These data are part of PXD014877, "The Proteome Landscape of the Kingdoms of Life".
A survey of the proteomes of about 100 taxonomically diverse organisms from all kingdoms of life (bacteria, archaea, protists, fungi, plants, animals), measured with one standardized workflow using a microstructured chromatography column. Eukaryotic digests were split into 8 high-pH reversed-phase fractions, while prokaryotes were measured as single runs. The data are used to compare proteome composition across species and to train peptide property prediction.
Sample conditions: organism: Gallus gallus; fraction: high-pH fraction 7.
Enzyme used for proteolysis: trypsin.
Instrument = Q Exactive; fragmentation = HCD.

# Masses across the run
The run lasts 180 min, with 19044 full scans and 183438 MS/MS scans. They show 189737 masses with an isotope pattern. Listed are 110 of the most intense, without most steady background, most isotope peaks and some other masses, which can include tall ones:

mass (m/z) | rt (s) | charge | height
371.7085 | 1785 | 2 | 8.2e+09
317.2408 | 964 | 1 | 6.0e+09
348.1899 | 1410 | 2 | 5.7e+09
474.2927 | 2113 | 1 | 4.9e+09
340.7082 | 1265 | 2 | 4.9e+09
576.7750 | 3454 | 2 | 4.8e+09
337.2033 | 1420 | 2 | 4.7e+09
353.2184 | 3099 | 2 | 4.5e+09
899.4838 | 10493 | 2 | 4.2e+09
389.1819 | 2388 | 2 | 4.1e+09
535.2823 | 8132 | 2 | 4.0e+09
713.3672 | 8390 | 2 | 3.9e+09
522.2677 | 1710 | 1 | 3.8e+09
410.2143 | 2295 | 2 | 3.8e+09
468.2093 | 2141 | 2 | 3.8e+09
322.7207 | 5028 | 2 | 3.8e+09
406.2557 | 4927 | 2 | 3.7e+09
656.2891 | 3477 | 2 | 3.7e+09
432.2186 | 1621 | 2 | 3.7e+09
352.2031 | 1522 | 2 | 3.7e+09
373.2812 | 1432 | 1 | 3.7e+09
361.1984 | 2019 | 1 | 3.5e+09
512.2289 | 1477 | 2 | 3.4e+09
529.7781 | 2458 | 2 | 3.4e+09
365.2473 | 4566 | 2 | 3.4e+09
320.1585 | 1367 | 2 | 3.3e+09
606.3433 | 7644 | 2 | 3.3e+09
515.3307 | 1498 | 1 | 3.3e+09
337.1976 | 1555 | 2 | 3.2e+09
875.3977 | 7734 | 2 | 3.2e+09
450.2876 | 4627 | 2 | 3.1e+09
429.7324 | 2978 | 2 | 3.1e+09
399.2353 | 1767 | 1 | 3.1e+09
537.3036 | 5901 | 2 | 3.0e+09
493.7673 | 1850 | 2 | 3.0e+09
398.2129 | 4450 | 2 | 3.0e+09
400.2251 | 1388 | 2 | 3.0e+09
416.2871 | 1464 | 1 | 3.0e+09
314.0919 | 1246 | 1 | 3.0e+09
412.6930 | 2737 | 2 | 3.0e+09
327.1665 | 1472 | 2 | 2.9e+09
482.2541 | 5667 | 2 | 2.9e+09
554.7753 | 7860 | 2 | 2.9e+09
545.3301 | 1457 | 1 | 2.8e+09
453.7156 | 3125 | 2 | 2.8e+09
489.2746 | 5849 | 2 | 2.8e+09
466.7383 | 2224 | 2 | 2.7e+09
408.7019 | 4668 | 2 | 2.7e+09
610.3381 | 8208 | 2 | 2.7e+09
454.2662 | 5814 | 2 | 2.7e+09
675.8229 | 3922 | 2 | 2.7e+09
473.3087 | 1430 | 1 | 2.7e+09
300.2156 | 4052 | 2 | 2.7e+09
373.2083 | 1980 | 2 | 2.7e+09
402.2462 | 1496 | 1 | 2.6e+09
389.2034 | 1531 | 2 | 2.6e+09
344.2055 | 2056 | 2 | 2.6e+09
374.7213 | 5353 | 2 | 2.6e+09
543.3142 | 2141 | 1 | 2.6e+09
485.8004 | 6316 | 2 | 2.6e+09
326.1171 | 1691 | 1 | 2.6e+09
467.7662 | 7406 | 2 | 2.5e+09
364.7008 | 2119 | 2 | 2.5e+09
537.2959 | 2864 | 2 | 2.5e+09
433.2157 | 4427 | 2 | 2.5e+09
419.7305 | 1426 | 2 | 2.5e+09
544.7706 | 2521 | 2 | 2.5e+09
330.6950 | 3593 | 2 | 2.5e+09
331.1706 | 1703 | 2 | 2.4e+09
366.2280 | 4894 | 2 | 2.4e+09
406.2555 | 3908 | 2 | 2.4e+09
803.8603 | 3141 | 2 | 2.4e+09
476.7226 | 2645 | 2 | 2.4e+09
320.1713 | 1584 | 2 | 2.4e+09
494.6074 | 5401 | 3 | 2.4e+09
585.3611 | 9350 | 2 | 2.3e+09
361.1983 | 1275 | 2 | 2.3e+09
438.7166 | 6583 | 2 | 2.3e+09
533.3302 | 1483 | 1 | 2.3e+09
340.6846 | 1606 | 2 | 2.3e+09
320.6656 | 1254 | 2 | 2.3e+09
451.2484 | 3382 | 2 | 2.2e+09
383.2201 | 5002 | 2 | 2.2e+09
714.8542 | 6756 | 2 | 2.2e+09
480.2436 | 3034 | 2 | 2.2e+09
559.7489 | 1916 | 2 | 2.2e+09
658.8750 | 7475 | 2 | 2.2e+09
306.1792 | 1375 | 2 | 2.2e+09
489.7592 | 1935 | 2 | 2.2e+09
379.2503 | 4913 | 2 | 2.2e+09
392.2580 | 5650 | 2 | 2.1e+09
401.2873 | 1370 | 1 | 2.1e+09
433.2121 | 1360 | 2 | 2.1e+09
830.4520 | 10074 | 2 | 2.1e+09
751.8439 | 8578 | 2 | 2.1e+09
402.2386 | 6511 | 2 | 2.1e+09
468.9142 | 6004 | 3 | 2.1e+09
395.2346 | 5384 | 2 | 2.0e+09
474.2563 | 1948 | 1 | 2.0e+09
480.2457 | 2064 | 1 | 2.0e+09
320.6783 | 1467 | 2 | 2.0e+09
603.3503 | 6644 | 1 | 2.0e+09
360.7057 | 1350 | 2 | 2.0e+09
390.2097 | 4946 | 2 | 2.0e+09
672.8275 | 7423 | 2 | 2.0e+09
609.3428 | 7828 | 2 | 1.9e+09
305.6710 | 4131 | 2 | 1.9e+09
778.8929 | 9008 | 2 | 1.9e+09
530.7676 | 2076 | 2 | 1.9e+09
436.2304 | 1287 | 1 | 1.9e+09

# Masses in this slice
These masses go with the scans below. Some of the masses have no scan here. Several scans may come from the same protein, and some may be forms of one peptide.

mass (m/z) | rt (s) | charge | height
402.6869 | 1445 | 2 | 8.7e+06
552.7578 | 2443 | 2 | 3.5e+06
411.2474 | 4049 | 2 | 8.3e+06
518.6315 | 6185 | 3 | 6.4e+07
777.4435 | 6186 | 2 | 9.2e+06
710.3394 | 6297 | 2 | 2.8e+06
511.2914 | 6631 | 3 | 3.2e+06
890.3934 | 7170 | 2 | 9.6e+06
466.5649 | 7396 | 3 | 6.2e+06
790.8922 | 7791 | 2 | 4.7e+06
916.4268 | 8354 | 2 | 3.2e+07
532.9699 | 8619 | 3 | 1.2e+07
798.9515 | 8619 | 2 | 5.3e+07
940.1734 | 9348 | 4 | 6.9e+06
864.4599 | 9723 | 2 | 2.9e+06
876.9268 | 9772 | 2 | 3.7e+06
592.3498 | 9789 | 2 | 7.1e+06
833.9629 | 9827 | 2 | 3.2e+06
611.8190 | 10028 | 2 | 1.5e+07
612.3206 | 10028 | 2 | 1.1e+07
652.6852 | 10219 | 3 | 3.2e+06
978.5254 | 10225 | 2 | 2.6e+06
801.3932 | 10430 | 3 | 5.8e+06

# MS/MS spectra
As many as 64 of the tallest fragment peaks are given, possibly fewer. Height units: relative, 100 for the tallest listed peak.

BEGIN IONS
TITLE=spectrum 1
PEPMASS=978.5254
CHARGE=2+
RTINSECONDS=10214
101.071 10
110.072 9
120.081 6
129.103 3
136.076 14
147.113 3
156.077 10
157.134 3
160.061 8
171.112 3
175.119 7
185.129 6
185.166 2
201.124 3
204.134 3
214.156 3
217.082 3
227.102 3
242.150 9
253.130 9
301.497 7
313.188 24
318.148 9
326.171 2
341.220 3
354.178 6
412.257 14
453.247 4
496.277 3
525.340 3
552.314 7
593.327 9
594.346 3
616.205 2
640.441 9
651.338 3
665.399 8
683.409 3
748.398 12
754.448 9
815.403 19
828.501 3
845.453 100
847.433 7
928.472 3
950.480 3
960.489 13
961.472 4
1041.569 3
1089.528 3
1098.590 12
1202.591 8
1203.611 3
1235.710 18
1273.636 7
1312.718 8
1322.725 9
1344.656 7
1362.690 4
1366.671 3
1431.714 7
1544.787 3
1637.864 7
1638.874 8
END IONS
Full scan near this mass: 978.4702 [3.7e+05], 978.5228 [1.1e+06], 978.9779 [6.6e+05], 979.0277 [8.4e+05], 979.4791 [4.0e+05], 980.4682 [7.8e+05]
Leading candidate: ALQVLSAALEDPPPSLTPH
Probability: 0.99
From: Importin 4 (IPO4, A0A8V0XBM8)
Fragment annotation: 845.453 y8; 313.188 b3; 412.257 b4; 960.489 y9; 748.398 y7; 156.077 y1; 101.071 imm(Q); 593.327 internal PPPSLT; 754.448 b8; 242.150 internal LQ; 110.072 imm(H); 253.130 y2; 665.399 b7-H2O; 1202.591 y11; 1431.714 y14; 1273.636 y12; 354.178 y3; 185.129 b2; 341.220 internal LQV; 651.338 y6; 201.124 internal LS; 1089.528 y10; 1544.787 y15; 683.409 b7; 496.277 internal PPSLT; 157.134 a2; 214.156 internal LQ-CO; 525.340 b5

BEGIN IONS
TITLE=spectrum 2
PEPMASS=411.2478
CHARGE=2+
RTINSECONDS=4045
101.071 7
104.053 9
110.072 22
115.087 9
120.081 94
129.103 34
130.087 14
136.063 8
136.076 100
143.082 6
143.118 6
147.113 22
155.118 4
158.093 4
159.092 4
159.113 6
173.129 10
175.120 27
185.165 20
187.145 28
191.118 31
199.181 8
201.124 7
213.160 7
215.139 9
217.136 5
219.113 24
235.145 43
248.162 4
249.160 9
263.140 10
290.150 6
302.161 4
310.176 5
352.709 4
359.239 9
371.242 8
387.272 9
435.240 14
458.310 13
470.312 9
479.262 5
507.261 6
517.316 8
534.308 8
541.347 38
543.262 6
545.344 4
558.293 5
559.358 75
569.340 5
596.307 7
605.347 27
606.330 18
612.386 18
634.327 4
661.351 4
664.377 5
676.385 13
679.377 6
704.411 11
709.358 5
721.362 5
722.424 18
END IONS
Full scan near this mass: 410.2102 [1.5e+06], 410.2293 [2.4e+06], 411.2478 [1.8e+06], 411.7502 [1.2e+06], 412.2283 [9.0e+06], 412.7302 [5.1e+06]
Leading candidate: VYTVLAR
Probability: 0.95
From: 116 kDa U5 small nuclear ribonucleoprotein component (EFTUD2, Q5F3X4)
Fragment annotation: 136.076 imm(Y); 559.358 y5; 235.145 a2; 541.347 y5-H2O; 175.120 y1; 722.424 y6; 458.310 y4; 704.411 y6-H2O; 263.140 b2; 359.239 y3; 352.709 y6-H2O++; 158.093 y1-NH3

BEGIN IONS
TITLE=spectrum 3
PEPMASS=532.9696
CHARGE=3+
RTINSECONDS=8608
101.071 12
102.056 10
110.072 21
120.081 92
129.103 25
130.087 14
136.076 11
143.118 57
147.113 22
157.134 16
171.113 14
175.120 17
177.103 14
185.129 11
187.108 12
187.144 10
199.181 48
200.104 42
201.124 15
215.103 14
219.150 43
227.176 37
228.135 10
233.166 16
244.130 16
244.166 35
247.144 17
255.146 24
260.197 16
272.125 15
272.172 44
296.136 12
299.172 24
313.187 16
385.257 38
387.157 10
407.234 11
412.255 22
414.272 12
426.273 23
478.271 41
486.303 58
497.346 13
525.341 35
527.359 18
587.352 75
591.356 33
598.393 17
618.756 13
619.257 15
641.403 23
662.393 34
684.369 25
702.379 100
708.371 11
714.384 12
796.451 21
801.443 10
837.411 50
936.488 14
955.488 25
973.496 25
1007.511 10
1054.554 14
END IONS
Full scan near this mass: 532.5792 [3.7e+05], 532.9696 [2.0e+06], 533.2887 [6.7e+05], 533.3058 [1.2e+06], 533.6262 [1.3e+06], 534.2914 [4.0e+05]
Leading candidate: ILAQVVGDVDTTLPR
Probability: 0.99
From: 116 kDa U5 small nuclear ribonucleoprotein component (EFTUD2, Q5F3X4)
Fragment annotation: 702.379 y6; 587.352 y5; 486.303 y4; 199.181 a2; 272.172 y2; 385.257 y3; 227.176 b2; 525.341 b5; 684.369 y6-H2O; 955.488 y9-H2O; 973.496 y9; 299.172 internal AQV; 255.146 y2-NH3; 426.273 b4; 412.255 internal LAQV; 796.451 b8; 175.120 y1; 313.187 internal LAQ; 272.125 internal VGD; 1054.554 y10-H2O; 497.346 a5; 101.071 imm(Q); 801.443 y7

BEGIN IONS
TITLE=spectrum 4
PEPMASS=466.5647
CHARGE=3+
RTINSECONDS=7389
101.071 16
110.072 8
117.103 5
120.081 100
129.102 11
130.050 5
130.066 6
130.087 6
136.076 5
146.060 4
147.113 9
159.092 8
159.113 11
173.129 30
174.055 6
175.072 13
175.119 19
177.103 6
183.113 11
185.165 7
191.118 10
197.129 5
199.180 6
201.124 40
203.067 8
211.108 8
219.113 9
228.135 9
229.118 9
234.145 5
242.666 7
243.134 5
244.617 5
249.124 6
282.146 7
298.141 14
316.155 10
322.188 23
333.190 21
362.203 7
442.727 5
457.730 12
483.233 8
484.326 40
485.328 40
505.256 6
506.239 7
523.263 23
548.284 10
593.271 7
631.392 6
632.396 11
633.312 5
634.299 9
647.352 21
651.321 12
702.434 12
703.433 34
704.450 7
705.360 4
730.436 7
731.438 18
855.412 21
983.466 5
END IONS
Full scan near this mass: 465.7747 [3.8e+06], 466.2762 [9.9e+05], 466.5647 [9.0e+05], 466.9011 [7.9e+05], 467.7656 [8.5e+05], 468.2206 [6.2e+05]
Leading candidate: DSIVQGFQW[Trp->Kynurenin]GTR
Probability: 0.90
From: 116 kDa U5 small nuclear ribonucleoprotein component (EFTUD2, Q5F3X4)
Fragment annotation: 120.081 imm(F); 523.263 y4; 333.190 y3; 855.412 y7; 175.119 y1; 101.071 imm(Q); 298.141 b3-H2O; 175.072 a2; 651.321 y5; 316.155 b3; 634.299 y5-NH3; 159.092 imm(W); 203.067 b2; 483.233 y8-H2O++; 506.239 y4-NH3; 505.256 y4-H2O; 983.466 y8; 633.312 y5-H2O

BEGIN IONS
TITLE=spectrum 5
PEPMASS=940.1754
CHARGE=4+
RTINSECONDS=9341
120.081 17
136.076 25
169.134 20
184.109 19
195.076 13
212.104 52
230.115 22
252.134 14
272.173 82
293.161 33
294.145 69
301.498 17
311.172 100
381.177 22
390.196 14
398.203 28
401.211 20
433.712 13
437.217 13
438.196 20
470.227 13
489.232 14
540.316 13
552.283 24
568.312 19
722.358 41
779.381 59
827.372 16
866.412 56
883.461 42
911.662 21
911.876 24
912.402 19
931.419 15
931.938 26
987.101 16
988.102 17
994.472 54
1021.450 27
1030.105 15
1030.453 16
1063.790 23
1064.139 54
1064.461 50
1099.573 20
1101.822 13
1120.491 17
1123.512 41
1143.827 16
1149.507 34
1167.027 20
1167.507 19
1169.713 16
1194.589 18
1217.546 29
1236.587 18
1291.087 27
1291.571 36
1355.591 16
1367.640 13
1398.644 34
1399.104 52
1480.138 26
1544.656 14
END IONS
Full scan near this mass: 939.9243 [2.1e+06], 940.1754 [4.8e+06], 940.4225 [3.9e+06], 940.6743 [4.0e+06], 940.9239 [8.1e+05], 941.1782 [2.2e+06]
Leading candidate: NPVSGLTEYSQFTYQHC[Carbamidomethyl]EFTMLEQSGPSHEPR picked at isotope +1
Probability: 0.90
From: Adenosine deaminase RNA specific (ADAR, A0A8V1AB28)
Fragment annotation: 311.172 b3; 272.173 y2; 294.145 b3-NH3; 779.381 y7; 866.412 y8; 994.472 y9; 212.104 b2; 722.358 y6; 1123.512 y10; 1149.507 y29+++; 293.161 b3-H2O; 1217.546 y20++; 398.203 b4; 1291.087 y21++; 1021.450 y17++; 1480.138 y24++; 136.076 imm(Y); 1063.790 y26+++; 381.177 b4-NH3; 1167.027 y19++; 438.196 b5-NH3; 401.211 y3; 184.109 a2; 568.312 b6; 1236.587 y11; 120.081 imm(F); 1120.491 y28+++; 987.101 y24+++; 1030.105 y25+++; 390.196 y7++; 1544.656 y25++; 489.232 y9-NH3++; 437.217 b5-H2O; 540.316 a6; 433.712 y8++; 1367.640 y12; 195.076 b2-NH3

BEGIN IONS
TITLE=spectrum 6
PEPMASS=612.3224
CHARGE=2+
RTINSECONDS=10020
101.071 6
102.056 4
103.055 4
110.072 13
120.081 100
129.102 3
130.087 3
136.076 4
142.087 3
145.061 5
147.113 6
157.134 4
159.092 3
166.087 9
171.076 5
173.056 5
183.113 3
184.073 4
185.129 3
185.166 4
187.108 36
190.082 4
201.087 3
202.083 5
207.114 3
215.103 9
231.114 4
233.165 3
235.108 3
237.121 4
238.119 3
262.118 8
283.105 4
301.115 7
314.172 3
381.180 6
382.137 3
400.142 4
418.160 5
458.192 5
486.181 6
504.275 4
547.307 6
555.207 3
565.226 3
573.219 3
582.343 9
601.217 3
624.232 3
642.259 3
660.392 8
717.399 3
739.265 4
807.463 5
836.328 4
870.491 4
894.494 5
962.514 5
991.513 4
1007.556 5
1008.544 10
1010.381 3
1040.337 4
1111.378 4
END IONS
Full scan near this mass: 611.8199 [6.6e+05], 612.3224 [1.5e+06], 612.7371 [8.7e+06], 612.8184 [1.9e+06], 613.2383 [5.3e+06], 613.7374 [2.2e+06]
Leading candidate: DVNSFLSALEK picked at isotope +1
Probability: 0.99
From: Adenosine deaminase RNA specific (ADAR, A0A8V1AB28)
Fragment annotation: 120.081 imm(F); 187.108 a2; 1008.544 y9; 215.103 b2; 660.392 y6; 547.307 y5; 147.113 y1; 807.463 y7; 202.083 internal NS; 894.494 y8; 102.056 imm(E); 991.513 y9-NH3; 157.134 internal AL-CO; 184.073 internal NS-H2O; 207.114 internal SF-CO; 129.102 y1-H2O; 314.172 internal ALE; 235.108 internal SF; 130.087 y1-NH3; 185.129 internal AL

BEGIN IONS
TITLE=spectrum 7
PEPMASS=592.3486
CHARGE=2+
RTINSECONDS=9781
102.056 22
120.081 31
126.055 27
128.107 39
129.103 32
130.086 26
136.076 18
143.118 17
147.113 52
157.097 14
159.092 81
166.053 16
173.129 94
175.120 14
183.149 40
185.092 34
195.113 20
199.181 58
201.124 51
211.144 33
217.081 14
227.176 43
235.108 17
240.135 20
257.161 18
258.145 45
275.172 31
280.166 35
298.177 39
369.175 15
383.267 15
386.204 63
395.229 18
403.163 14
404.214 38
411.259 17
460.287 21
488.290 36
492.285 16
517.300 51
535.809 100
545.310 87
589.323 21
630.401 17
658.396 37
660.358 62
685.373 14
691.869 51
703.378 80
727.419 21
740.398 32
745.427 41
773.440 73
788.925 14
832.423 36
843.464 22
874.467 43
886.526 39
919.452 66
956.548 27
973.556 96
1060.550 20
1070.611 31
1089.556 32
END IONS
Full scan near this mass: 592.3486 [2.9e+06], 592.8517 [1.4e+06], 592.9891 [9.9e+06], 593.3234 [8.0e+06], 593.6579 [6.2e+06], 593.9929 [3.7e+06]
Leading candidate: LPSLLAEALEK
Probability: 0.99
From: Importin 4 (IPO4, A0A8V0XBM8)
Fragment annotation: 535.809 y10++; 973.556 y9; 773.440 y7; 660.358 y6; 147.113 y1; 258.145 y2-H2O; 183.149 a2; 298.177 b3; 886.526 y8; 280.166 b3-H2O; 211.144 b2; 129.103 y1-H2O; 1070.611 y10; 130.086 y1-NH3; 102.056 imm(E); 589.323 y5; 411.259 b4; 383.267 a4
Likely co-fragmented peptide: VTPPPPVGLSEWIEQK/3 at m/z 592.99, with 201.124 b2; 275.172 y2; 395.229 b4; 404.214 y3; 492.285 b5; 517.300 y4; 703.378 y5; 745.427 b8; 832.423 y6; 919.452 y7; 1089.556 y9

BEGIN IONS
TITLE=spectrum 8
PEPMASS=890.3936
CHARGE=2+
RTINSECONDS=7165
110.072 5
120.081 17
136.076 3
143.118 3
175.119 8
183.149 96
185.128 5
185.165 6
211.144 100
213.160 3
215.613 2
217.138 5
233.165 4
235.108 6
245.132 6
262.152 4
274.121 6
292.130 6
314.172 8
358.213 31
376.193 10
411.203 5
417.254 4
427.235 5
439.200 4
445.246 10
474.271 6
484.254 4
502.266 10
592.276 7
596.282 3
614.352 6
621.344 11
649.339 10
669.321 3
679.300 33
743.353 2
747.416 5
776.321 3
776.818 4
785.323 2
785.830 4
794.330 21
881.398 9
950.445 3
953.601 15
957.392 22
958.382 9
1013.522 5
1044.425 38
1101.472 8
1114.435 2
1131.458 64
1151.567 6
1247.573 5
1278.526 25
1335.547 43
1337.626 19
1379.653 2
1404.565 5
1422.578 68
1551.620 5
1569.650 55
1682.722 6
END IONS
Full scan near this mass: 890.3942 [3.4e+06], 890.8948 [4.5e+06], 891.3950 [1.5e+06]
Leading candidate: PLFSGFSSYDSSENSR
Probability: 0.99
From: Adenosine deaminase RNA specific (ADAR, A0A8V1AB28)
Fragment annotation: 211.144 b2; 183.149 a2; 1422.578 y13; 1131.458 y10; 1569.650 y14; 1335.547 y12; 1044.425 y9; 679.300 y6; 358.213 b3; 1278.526 y11; 957.392 y8; 794.330 y7; 120.081 imm(F); 621.344 a6; 445.246 b4; 649.339 b6; 376.193 y3; 502.266 b5; 881.398 precursor-H2O++; 175.119 y1; 592.276 y5; 1682.722 y15; 235.108 internal FS; 292.130 internal FSG; 474.271 a5; 274.121 internal FSG-H2O; 427.235 b4-H2O; 1404.565 y13-H2O; 785.830 y14++ isotope; 439.200 internal FSGF; 262.152 y2; 776.818 y14-NH3++; 484.254 b5-H2O; 776.321 y7-H2O; 136.076 imm(Y); 1114.435 y10-NH3; 785.323 y14++

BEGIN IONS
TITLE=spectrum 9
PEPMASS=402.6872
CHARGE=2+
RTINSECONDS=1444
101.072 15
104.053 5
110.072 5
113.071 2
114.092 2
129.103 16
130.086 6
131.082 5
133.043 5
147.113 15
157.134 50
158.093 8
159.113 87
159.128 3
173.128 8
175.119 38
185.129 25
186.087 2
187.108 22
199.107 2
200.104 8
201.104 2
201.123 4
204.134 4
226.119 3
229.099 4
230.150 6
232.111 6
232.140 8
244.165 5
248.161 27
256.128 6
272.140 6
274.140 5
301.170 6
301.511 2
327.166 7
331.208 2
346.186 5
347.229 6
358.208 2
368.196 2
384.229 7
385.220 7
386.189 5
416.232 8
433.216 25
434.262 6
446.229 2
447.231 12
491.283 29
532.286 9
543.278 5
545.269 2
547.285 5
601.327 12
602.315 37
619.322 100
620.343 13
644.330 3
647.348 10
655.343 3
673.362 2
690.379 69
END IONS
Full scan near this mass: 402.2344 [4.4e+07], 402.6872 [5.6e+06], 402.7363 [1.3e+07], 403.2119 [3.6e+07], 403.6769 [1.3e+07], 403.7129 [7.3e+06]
Leading candidate: C[Carbamidomethyl]PTDVGR
Probability: 0.85
From: Importin 4 (IPO4, A0A8V0XBM8)
Fragment annotation: 175.119 y1; 158.093 y1-NH3; 232.140 y2; 274.140 y5++; 547.285 y5; 133.043 a1; 644.330 y6; 331.208 y3; 446.229 y4

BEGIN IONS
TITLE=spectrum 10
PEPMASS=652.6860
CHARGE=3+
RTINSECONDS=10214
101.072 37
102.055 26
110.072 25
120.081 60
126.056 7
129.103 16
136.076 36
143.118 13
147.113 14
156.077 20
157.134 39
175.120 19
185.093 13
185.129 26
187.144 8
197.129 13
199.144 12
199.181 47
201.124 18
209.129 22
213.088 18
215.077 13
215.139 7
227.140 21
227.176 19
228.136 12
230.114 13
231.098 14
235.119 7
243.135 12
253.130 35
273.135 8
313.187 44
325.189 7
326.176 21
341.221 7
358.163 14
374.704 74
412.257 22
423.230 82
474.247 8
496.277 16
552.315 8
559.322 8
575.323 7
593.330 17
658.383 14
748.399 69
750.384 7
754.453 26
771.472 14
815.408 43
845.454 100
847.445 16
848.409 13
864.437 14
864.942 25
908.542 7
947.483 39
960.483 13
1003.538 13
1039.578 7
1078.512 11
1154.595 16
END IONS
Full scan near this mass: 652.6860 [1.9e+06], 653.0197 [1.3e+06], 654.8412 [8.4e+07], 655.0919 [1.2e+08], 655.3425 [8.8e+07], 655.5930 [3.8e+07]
The same neutral mass as scan 1, at another charge and at about the same time. The peaks in common include that scan's b3, b4, b8, y1, y2, y7, y8 and y9.
Leading candidate: ALQVLSAALEDPPPSLTPH
Probability: 0.99
From: Importin 4 (IPO4, A0A8V0XBM8)
Fragment annotation: 845.454 y8; 423.230 y8++; 374.704 y7++; 748.399 y7; 313.187 b3; 157.134 a2; 101.072 imm(Q); 253.130 y2; 102.055 imm(E); 754.453 b8; 185.129 b2; 110.072 imm(H); 412.257 b4; 326.176 y6++; 156.077 y1; 201.124 internal LS; 213.088 internal DP; 593.330 internal PPPSLT; 496.277 internal PPSLT; 358.163 internal LED; 197.129 internal LT-H2O; 230.114 internal SAA; 960.483 y9; 185.093 internal PS; 243.135 internal LE; 228.136 internal QV; 187.144 internal LT-CO; 215.139 internal LT; 235.119 y2-H2O; 341.221 internal LQV

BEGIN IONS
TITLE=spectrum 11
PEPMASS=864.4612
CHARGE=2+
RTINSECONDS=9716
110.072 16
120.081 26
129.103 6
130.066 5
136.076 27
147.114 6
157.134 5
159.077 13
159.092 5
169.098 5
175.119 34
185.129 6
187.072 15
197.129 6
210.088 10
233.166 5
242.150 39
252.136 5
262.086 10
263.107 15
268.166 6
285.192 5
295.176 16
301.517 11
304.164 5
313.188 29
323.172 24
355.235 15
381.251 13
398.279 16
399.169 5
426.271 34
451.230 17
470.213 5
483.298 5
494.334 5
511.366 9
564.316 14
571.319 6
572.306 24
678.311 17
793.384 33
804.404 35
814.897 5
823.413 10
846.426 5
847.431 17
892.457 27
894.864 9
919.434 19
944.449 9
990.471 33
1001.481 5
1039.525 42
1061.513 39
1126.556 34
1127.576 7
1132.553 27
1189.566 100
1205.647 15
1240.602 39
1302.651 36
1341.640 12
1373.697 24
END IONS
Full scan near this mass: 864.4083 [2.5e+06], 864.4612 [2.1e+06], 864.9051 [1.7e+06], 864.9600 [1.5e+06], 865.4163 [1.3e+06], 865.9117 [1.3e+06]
Leading candidate: GALLALGAAADGC[Carbamidomethyl]GELLR
Probability: 0.99
From: Importin 4 (IPO4, A0A8V0XBM8)
Fragment annotation: 1189.566 y12; 242.150 b3; 1061.513 y10; 1302.651 y13; 804.404 y7; 426.271 b5; 175.119 y1; 990.471 y9; 313.188 internal ALGA; 1132.553 y11; 1373.697 y14; 919.434 y8; 398.279 a5; 355.235 b4

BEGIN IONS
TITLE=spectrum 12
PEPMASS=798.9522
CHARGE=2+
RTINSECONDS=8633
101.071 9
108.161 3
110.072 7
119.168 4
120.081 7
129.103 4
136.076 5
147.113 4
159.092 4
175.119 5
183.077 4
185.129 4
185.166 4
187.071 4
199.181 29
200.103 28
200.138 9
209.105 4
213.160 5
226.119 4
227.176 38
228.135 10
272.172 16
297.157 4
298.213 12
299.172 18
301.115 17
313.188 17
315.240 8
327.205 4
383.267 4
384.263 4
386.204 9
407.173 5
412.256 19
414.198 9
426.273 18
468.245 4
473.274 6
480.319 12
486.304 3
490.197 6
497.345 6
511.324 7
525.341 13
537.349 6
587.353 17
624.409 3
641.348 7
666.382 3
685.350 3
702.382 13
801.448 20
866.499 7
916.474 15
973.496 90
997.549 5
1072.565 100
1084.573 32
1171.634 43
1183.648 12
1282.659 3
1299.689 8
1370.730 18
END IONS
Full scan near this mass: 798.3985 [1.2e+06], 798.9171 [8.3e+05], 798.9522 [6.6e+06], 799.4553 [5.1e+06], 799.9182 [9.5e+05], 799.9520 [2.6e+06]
Same neutral mass as scan 3, in a different charge state and at about the same time. The peaks in common include that scan's b5, y1, y2, y4, y5, y6, y7 and y9.
Leading candidate: ILAQVVGDVDTTLPR
Probability: 0.99
From: 116 kDa U5 small nuclear ribonucleoprotein component (EFTUD2, Q5F3X4)
Fragment annotation: 1072.565 y10; 973.496 y9; 1171.634 y11; 227.176 b2; 199.181 a2; 200.103 internal AQ; 801.448 y7; 412.256 internal LAQV; 426.273 b4; 299.172 internal AQV; 1370.730 y13; 587.353 y5; 313.188 internal LAQ; 272.172 y2; 916.474 y8; 525.341 b5; 702.382 y6; 298.213 b3; 228.135 internal QV; 200.138 internal QV-CO; 101.071 imm(Q); 1299.689 y12; 641.348 y12-H2O++; 497.345 a5; 175.119 y1; 185.129 internal LA; 327.205 internal QVV; 685.350 y6-NH3; 624.409 b6; 1282.659 y12-NH3; 486.304 y4

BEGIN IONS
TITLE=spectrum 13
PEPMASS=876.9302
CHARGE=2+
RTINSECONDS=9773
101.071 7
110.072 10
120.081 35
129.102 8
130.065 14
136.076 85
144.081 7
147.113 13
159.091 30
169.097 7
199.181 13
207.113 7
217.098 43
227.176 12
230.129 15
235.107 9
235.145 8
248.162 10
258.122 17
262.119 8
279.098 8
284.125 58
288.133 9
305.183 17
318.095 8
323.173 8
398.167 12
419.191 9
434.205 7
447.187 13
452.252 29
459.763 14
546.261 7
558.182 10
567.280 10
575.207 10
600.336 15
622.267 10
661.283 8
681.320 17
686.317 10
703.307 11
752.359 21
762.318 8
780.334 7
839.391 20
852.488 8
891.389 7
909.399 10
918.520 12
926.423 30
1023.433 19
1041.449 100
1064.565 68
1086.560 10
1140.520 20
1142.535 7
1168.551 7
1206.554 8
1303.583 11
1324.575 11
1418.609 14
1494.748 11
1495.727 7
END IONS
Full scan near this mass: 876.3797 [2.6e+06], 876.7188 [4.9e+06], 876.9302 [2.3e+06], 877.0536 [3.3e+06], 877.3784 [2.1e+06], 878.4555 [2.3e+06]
Leading candidate: WASDDIPDYLNTITK picked at isotope +1
Probability: 0.85
From: Adenosine deaminase RNA specific (ADAR, A0A8V1AB28)
Fragment annotation: 136.076 imm(Y); 1064.565 y9; 159.091 imm(W); 258.122 b2; 230.129 a2; 147.113 y1; 1494.748 y13; 575.207 b5; 248.162 y2; 318.095 internal SDD; 129.102 y1-H2O; 852.488 y7

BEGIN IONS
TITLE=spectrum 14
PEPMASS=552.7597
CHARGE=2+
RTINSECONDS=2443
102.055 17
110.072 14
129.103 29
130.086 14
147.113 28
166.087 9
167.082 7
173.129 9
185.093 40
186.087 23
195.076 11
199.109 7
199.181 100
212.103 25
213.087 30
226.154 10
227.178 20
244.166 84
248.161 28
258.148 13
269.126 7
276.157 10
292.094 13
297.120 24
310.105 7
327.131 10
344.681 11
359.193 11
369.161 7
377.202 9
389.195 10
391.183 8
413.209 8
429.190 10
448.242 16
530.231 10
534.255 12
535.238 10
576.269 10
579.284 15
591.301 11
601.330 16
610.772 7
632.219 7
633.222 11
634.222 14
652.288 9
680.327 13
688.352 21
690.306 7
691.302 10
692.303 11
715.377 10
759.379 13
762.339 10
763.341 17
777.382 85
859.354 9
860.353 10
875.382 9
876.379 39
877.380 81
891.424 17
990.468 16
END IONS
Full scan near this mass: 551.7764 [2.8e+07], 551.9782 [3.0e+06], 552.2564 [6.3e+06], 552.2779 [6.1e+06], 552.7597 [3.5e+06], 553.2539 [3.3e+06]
Leading candidate: DPNPTMAETK picked at isotope +1
Probability: 0.99
From: Adenosine deaminase RNA specific (ADAR, A0A8V1AB28)
Fragment annotation: 777.382 y7; 185.093 a2; 213.087 b2; 129.103 y1-H2O; 147.113 y1; 248.161 y2; 891.424 y8; 102.055 imm(E); 448.242 y4; 579.284 y5; 130.086 y1-NH3; 759.379 y7-H2O; 680.327 y6; 195.076 b2-H2O; 359.193 y3-H2O; 530.231 internal PTMAE; 327.131 b3; 389.195 y7++; 377.202 y3; 310.105 b3-NH3

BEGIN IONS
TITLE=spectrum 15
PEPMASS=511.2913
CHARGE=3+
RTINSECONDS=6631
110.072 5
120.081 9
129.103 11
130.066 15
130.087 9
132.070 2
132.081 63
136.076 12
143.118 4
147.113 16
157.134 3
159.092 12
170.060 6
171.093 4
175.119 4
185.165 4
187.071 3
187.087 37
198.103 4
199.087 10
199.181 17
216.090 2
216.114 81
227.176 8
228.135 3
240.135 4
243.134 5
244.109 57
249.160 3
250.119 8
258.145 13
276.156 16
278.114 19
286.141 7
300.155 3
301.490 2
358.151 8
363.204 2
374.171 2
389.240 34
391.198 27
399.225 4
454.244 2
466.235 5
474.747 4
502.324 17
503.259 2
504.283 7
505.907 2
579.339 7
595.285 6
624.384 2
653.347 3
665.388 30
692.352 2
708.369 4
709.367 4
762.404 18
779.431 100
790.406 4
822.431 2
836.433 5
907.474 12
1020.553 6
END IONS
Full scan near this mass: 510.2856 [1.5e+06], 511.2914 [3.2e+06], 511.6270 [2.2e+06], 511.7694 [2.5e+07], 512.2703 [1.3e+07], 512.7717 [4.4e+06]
Leading candidate: ILDAVIAQEPLH[Carbamidomethyl]R
Probability: 0.35
From: 116 kDa U5 small nuclear ribonucleoprotein component (EFTUD2, Q5F3X4), if the peptide is right
Fragment annotation: 199.181 a2; 907.474 y7; 227.176 b2; 579.339 y4; 1020.553 y8; 836.433 y6; 110.072 imm(H); 175.119 y1; 708.369 y5; 653.347 y11++; 454.244 y7++

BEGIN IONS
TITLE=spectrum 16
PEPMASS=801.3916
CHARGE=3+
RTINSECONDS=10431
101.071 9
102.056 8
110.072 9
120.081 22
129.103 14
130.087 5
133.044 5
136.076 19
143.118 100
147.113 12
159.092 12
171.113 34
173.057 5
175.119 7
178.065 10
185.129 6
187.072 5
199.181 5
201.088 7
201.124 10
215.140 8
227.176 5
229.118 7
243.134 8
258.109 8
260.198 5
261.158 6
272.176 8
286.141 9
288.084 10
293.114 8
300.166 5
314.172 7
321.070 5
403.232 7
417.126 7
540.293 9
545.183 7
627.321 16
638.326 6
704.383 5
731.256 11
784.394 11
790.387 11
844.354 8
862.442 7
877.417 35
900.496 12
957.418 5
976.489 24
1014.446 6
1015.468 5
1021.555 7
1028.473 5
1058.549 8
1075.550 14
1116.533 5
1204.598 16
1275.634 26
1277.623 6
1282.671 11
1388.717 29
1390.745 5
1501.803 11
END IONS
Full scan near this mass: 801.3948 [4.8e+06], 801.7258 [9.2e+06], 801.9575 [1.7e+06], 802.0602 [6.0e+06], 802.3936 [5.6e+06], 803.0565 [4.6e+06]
Leading candidate: AVDGDEQWILAEVVSYSHAANK
Probability: 0.99
From: SAGA-associated factor 29 (SGF29, Q5ZL38)
Fragment annotation: 143.118 a2; 877.417 y8; 171.113 b2; 1388.717 y13; 1275.634 y12; 976.489 y9; 136.076 imm(Y); 627.321 y6; 1204.598 y11; 1075.550 y10; 129.103 y1-H2O; 147.113 y1; 159.092 imm(W); 1501.803 y14; 790.387 y7; 201.124 internal EV-CO; 288.084 internal DGD; 101.071 imm(Q); 286.141 b3; 110.072 imm(H); 540.293 y5; 258.109 internal EQ; 102.056 imm(E); 229.118 internal EV; 417.126 internal DGDE; 403.232 y4; 201.088 internal AE; 314.172 internal LAE; 261.158 y2; 185.129 internal LA; 1014.446 b9; 638.326 y12++; 199.181 internal IL-CO; 130.087 y1-NH3; 1116.533 y20++; 227.176 internal IL; 173.057 internal DG

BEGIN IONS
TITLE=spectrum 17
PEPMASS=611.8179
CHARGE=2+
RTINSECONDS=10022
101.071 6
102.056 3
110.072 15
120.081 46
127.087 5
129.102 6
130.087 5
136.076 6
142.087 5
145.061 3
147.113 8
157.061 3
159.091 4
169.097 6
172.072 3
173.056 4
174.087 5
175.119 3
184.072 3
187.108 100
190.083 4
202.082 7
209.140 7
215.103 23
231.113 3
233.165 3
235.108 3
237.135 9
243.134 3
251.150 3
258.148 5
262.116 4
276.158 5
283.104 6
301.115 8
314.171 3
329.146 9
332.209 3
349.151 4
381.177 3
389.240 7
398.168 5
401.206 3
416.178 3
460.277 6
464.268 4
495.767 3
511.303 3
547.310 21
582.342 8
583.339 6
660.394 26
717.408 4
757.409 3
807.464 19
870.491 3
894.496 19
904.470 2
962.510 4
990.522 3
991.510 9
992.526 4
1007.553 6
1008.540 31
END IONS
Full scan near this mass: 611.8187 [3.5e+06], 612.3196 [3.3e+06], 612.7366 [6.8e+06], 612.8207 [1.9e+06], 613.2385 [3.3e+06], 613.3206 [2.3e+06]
Leading candidate: DVNSFLSALEK
Probability: 0.99
From: Adenosine deaminase RNA specific (ADAR, A0A8V1AB28)
Fragment annotation: 187.108 a2; 120.081 imm(F); 1008.540 y9; 660.394 y6; 215.103 b2; 547.310 y5; 894.496 y8; 807.464 y7; 991.510 y9-NH3; 329.146 b3; 147.113 y1; 202.082 internal NS; 389.240 y3; 460.277 y4; 129.102 y1-H2O; 398.168 b4-H2O; 276.158 y2; 174.087 internal NS-CO; 258.148 y2-H2O; 130.087 y1-NH3; 349.151 internal NSF; 990.522 y9-H2O; 495.767 y9-H2O++; 416.178 b4; 401.206 internal SALE; 235.108 internal SF; 102.056 imm(E); 314.171 internal ALE; 243.134 internal LE; 184.072 internal NS-H2O

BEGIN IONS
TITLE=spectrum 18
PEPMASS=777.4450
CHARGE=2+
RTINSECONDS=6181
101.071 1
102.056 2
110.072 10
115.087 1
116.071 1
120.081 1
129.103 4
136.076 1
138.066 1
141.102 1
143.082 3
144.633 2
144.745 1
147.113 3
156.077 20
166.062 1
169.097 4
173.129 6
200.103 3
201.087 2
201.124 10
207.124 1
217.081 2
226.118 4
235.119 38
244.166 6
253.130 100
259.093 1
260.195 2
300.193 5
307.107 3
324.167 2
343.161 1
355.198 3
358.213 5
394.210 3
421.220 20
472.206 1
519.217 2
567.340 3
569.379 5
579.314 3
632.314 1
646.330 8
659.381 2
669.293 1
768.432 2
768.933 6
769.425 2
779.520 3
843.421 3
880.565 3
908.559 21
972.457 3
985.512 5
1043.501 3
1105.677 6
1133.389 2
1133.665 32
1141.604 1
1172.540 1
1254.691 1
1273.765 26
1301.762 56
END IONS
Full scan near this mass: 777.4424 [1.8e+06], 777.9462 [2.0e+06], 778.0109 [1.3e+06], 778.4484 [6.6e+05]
Leading candidate: SIVIRPLEPQPAPH
Probability: 0.99
From: 116 kDa U5 small nuclear ribonucleoprotein component (EFTUD2, Q5F3X4)
Fragment annotation: 253.130 y2; 1301.762 b12; 235.119 y2-H2O; 1133.665 b10; 1273.765 a12; 908.559 b8; 421.220 y4; 156.077 y1; 110.072 imm(H); 201.124 b2; 646.330 y6; 173.129 a2; 1105.677 a10; 768.933 precursor-NH3++; 569.379 b5; 300.193 b3; 985.512 y9; 226.118 internal PQ; 169.097 internal PA; 880.565 a8; 567.340 b10++; 394.210 internal PQPA; 779.520 b7; 324.167 y3; 102.056 imm(E); 141.102 internal PA-CO; 101.071 imm(Q); 1141.604 y10; 1254.691 y11; 138.066 y1-H2O

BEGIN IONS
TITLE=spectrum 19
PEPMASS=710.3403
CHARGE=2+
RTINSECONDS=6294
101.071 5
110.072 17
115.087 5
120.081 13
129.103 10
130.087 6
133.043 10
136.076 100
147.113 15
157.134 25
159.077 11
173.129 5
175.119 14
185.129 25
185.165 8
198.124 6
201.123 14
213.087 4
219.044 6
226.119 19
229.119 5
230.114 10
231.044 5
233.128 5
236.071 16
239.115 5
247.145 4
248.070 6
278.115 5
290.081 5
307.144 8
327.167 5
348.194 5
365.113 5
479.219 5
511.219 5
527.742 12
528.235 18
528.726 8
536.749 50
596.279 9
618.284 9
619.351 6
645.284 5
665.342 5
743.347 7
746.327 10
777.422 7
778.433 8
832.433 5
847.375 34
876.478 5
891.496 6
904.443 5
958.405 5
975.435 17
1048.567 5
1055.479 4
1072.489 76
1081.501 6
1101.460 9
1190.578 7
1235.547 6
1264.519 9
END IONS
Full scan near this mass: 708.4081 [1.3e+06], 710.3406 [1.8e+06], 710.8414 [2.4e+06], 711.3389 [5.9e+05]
Leading candidate: ALYPQTTC[Carbamidomethyl]FYR
Probability: 0.99
From: SAGA-associated factor 29 (SGF29, Q5ZL38)
Fragment annotation: 136.076 imm(Y); 1072.489 y8; 536.749 y8++; 847.375 y6; 157.134 a2; 185.129 b2; 226.119 internal PQ; 528.235 y8-NH3++; 975.435 y7; 175.119 y1; 120.081 imm(F); 527.742 y8-H2O++; 133.043 imm(C(cam)); 230.114 internal QT; 746.327 y5; 618.284 y9++; 198.124 internal PQ-CO; 1235.547 y9; 348.194 b3; 958.405 y7-NH3; 645.284 y4; 479.219 y7-H2O++; 101.071 imm(Q); 327.167 internal PQT; 1055.479 y8-NH3

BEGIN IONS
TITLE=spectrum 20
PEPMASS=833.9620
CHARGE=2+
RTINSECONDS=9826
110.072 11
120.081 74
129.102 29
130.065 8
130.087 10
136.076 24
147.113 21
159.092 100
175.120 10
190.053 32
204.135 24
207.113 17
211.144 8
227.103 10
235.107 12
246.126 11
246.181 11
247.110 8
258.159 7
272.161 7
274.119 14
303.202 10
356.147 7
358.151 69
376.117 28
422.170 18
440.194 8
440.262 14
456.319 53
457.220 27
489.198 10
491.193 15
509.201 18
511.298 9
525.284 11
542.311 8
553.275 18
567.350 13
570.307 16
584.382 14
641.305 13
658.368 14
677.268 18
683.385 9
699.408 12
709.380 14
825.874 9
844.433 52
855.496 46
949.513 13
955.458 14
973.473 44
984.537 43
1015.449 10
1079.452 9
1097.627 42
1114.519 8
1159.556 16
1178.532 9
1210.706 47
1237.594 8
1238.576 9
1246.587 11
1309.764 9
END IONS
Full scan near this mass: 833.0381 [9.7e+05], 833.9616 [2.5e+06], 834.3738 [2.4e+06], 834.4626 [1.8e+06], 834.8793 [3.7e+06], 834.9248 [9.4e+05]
Leading candidate: GNWVLIEGVDQPIVK
Probability: 0.99
From: 116 kDa U5 small nuclear ribonucleoprotein component (EFTUD2, Q5F3X4)
Fragment annotation: 159.092 imm(W); 358.151 b3; 456.319 y4; 1210.706 y11; 855.496 y8; 984.537 y9; 1097.627 y10; 129.102 y1-H2O; 457.220 b4; 147.113 y1; 553.275 b5-NH3; 570.307 b5; 584.382 y5; 567.350 y5-NH3; 699.408 y6; 246.181 y2; 130.087 y1-NH3; 683.385 b6; 1309.764 y12; 211.144 internal PI; 440.194 b4-NH3; 542.311 a5

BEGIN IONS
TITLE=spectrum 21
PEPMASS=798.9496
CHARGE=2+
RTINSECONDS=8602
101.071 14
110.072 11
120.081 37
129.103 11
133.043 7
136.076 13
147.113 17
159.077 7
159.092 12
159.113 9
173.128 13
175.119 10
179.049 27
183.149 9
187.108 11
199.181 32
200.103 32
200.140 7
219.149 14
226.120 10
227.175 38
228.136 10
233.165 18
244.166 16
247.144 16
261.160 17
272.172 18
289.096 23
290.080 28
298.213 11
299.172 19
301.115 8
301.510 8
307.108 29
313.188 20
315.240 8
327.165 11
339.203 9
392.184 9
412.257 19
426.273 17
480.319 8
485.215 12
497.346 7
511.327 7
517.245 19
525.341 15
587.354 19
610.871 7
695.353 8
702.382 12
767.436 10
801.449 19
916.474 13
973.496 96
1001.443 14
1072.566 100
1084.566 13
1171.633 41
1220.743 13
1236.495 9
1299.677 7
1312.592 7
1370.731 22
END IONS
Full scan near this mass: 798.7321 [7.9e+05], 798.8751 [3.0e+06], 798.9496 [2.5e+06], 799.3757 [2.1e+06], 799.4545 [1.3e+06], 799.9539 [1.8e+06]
The same neutral mass as scan 3, at another charge and at about the same time. The peaks in common include scan 3's b4, b5, y1, y2, y5, y6, y7 and y9.
Leading candidate: ILAQVVGDVDTTLPR
Probability: 0.99
From: 116 kDa U5 small nuclear ribonucleoprotein component (EFTUD2, Q5F3X4)
Fragment annotation: 1072.566 y10; 973.496 y9; 1171.633 y11; 227.175 b2; 200.103 internal AQ; 199.181 a2; 1370.731 y13; 313.188 internal LAQ; 299.172 internal AQV; 587.354 y5; 801.449 y7; 412.257 internal LAQV; 272.172 y2; 426.273 b4; 525.341 b5; 101.071 imm(Q); 916.474 y8; 702.382 y6; 298.213 b3; 175.119 y1; 228.136 internal QV; 200.140 internal QV-CO; 497.346 a5

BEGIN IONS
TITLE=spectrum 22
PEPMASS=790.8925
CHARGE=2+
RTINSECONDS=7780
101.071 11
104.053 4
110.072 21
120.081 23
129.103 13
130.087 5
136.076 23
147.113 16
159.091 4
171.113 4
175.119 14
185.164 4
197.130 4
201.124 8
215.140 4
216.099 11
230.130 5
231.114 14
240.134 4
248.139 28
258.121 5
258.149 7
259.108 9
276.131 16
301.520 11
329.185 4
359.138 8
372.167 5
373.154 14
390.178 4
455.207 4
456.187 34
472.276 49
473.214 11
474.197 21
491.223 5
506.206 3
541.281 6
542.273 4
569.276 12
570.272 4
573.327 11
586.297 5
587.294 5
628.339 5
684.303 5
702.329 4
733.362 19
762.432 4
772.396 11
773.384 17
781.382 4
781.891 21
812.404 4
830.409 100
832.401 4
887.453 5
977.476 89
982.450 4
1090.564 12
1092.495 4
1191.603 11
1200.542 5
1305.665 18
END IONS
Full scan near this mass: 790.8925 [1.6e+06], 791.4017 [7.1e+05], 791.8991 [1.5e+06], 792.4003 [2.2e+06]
Leading candidate: QFNTIFPC[Carbamidomethyl]TPVEK
Probability: 0.99
From: Adenosine deaminase RNA specific (ADAR, A0A8V1AB28)
Fragment annotation: 830.409 y7; 977.476 y8; 472.276 y4; 248.139 a2; 120.081 imm(F); 781.891 precursor-H2O++; 474.197 b4-NH3; 733.362 y6; 1305.665 y11; 276.131 b2; 147.113 y1; 373.154 b3-NH3; 129.103 y1-H2O; 1090.564 y9; 1191.603 y10; 473.214 b4-H2O; 101.071 a1; 216.099 internal NT; 573.327 y5; 259.108 b2-NH3; 359.138 internal PC[Carbamidomethyl]T; 258.149 y2-H2O; 587.294 b5-NH3; 258.121 b2-H2O; 684.303 internal PC[Carbamidomethyl]TPVE; 586.297 b5-H2O; 491.223 b4; 130.087 y1-NH3; 372.167 b3-H2O; 390.178 b3; 197.130 internal PV; 215.140 internal TI; 329.185 internal NTI; 812.404 y7-H2O; 1092.495 b9-NH3; 506.206 internal FPC[Carbamidomethyl]T

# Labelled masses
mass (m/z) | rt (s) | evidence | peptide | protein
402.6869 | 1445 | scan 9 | C[Carbamidomethyl]PTDVGR | IPO4
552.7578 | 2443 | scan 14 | DPNPTMAETK picked at isotope +1 | ADAR
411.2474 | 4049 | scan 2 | VYTVLAR | EFTUD2
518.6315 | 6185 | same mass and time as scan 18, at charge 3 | SIVIRPLEPQPAPH | EFTUD2
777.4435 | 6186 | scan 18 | SIVIRPLEPQPAPH | EFTUD2
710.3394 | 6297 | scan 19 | ALYPQTTC[Carbamidomethyl]FYR | SGF29
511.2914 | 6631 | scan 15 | ILDAVIAQEPLH[Carbamidomethyl]R (only a guess) | EFTUD2, if the peptide is right
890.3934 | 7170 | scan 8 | PLFSGFSSYDSSENSR | ADAR
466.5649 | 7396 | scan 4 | DSIVQGFQW[Trp->Kynurenin]GTR | EFTUD2
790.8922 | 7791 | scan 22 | QFNTIFPC[Carbamidomethyl]TPVEK | ADAR
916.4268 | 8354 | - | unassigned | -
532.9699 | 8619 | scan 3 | ILAQVVGDVDTTLPR | EFTUD2
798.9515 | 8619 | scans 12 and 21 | ILAQVVGDVDTTLPR | EFTUD2
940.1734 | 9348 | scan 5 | NPVSGLTEYSQFTYQHC[Carbamidomethyl]EFTMLEQSGPSHEPR picked at isotope +1 | ADAR
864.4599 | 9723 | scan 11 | GALLALGAAADGC[Carbamidomethyl]GELLR | IPO4
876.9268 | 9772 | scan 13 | WASDDIPDYLNTITK picked at isotope +1 | ADAR
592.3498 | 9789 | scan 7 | LPSLLAEALEK | IPO4
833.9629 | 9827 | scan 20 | GNWVLIEGVDQPIVK | EFTUD2
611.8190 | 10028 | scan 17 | DVNSFLSALEK | ADAR
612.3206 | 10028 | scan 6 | DVNSFLSALEK picked at isotope +1 | ADAR
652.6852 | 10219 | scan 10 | ALQVLSAALEDPPPSLTPH | IPO4
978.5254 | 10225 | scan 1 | ALQVLSAALEDPPPSLTPH | IPO4
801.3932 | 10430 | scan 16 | AVDGDEQWILAEVVSYSHAANK | SGF29

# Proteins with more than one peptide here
- Scans 1, 7, 9, 10 and 11: 4 peptides of Importin 4 (IPO4, A0A8V0XBM8). These scans cover residues 107-117, 163-181, 390-407 and 1042-1048 of its 1079 residues.
- Scans 2, 3, 4, 12, 18, 20 and 21: 5 peptides of 116 kDa U5 small nuclear ribonucleoprotein component (EFTUD2, Q5F3X4). These scans cover residues 380-394, 547-561, 764-775, 846-852 and 915-928 of its 972 residues. Scan 15 may belong here too.
- Scans 5, 6, 8, 13, 14, 17 and 22: 6 peptides of Adenosine deaminase RNA specific (ADAR, A0A8V1AB28). These scans cover residues 229-238, 267-277, 373-403, 422-434 and 442-473 of its 1153 residues.
- Scans 16 and 19: 2 peptides of SAGA-associated factor 29 (SGF29, Q5ZL38). These scans cover residues 168-189 and 236-246 of its 293 residues.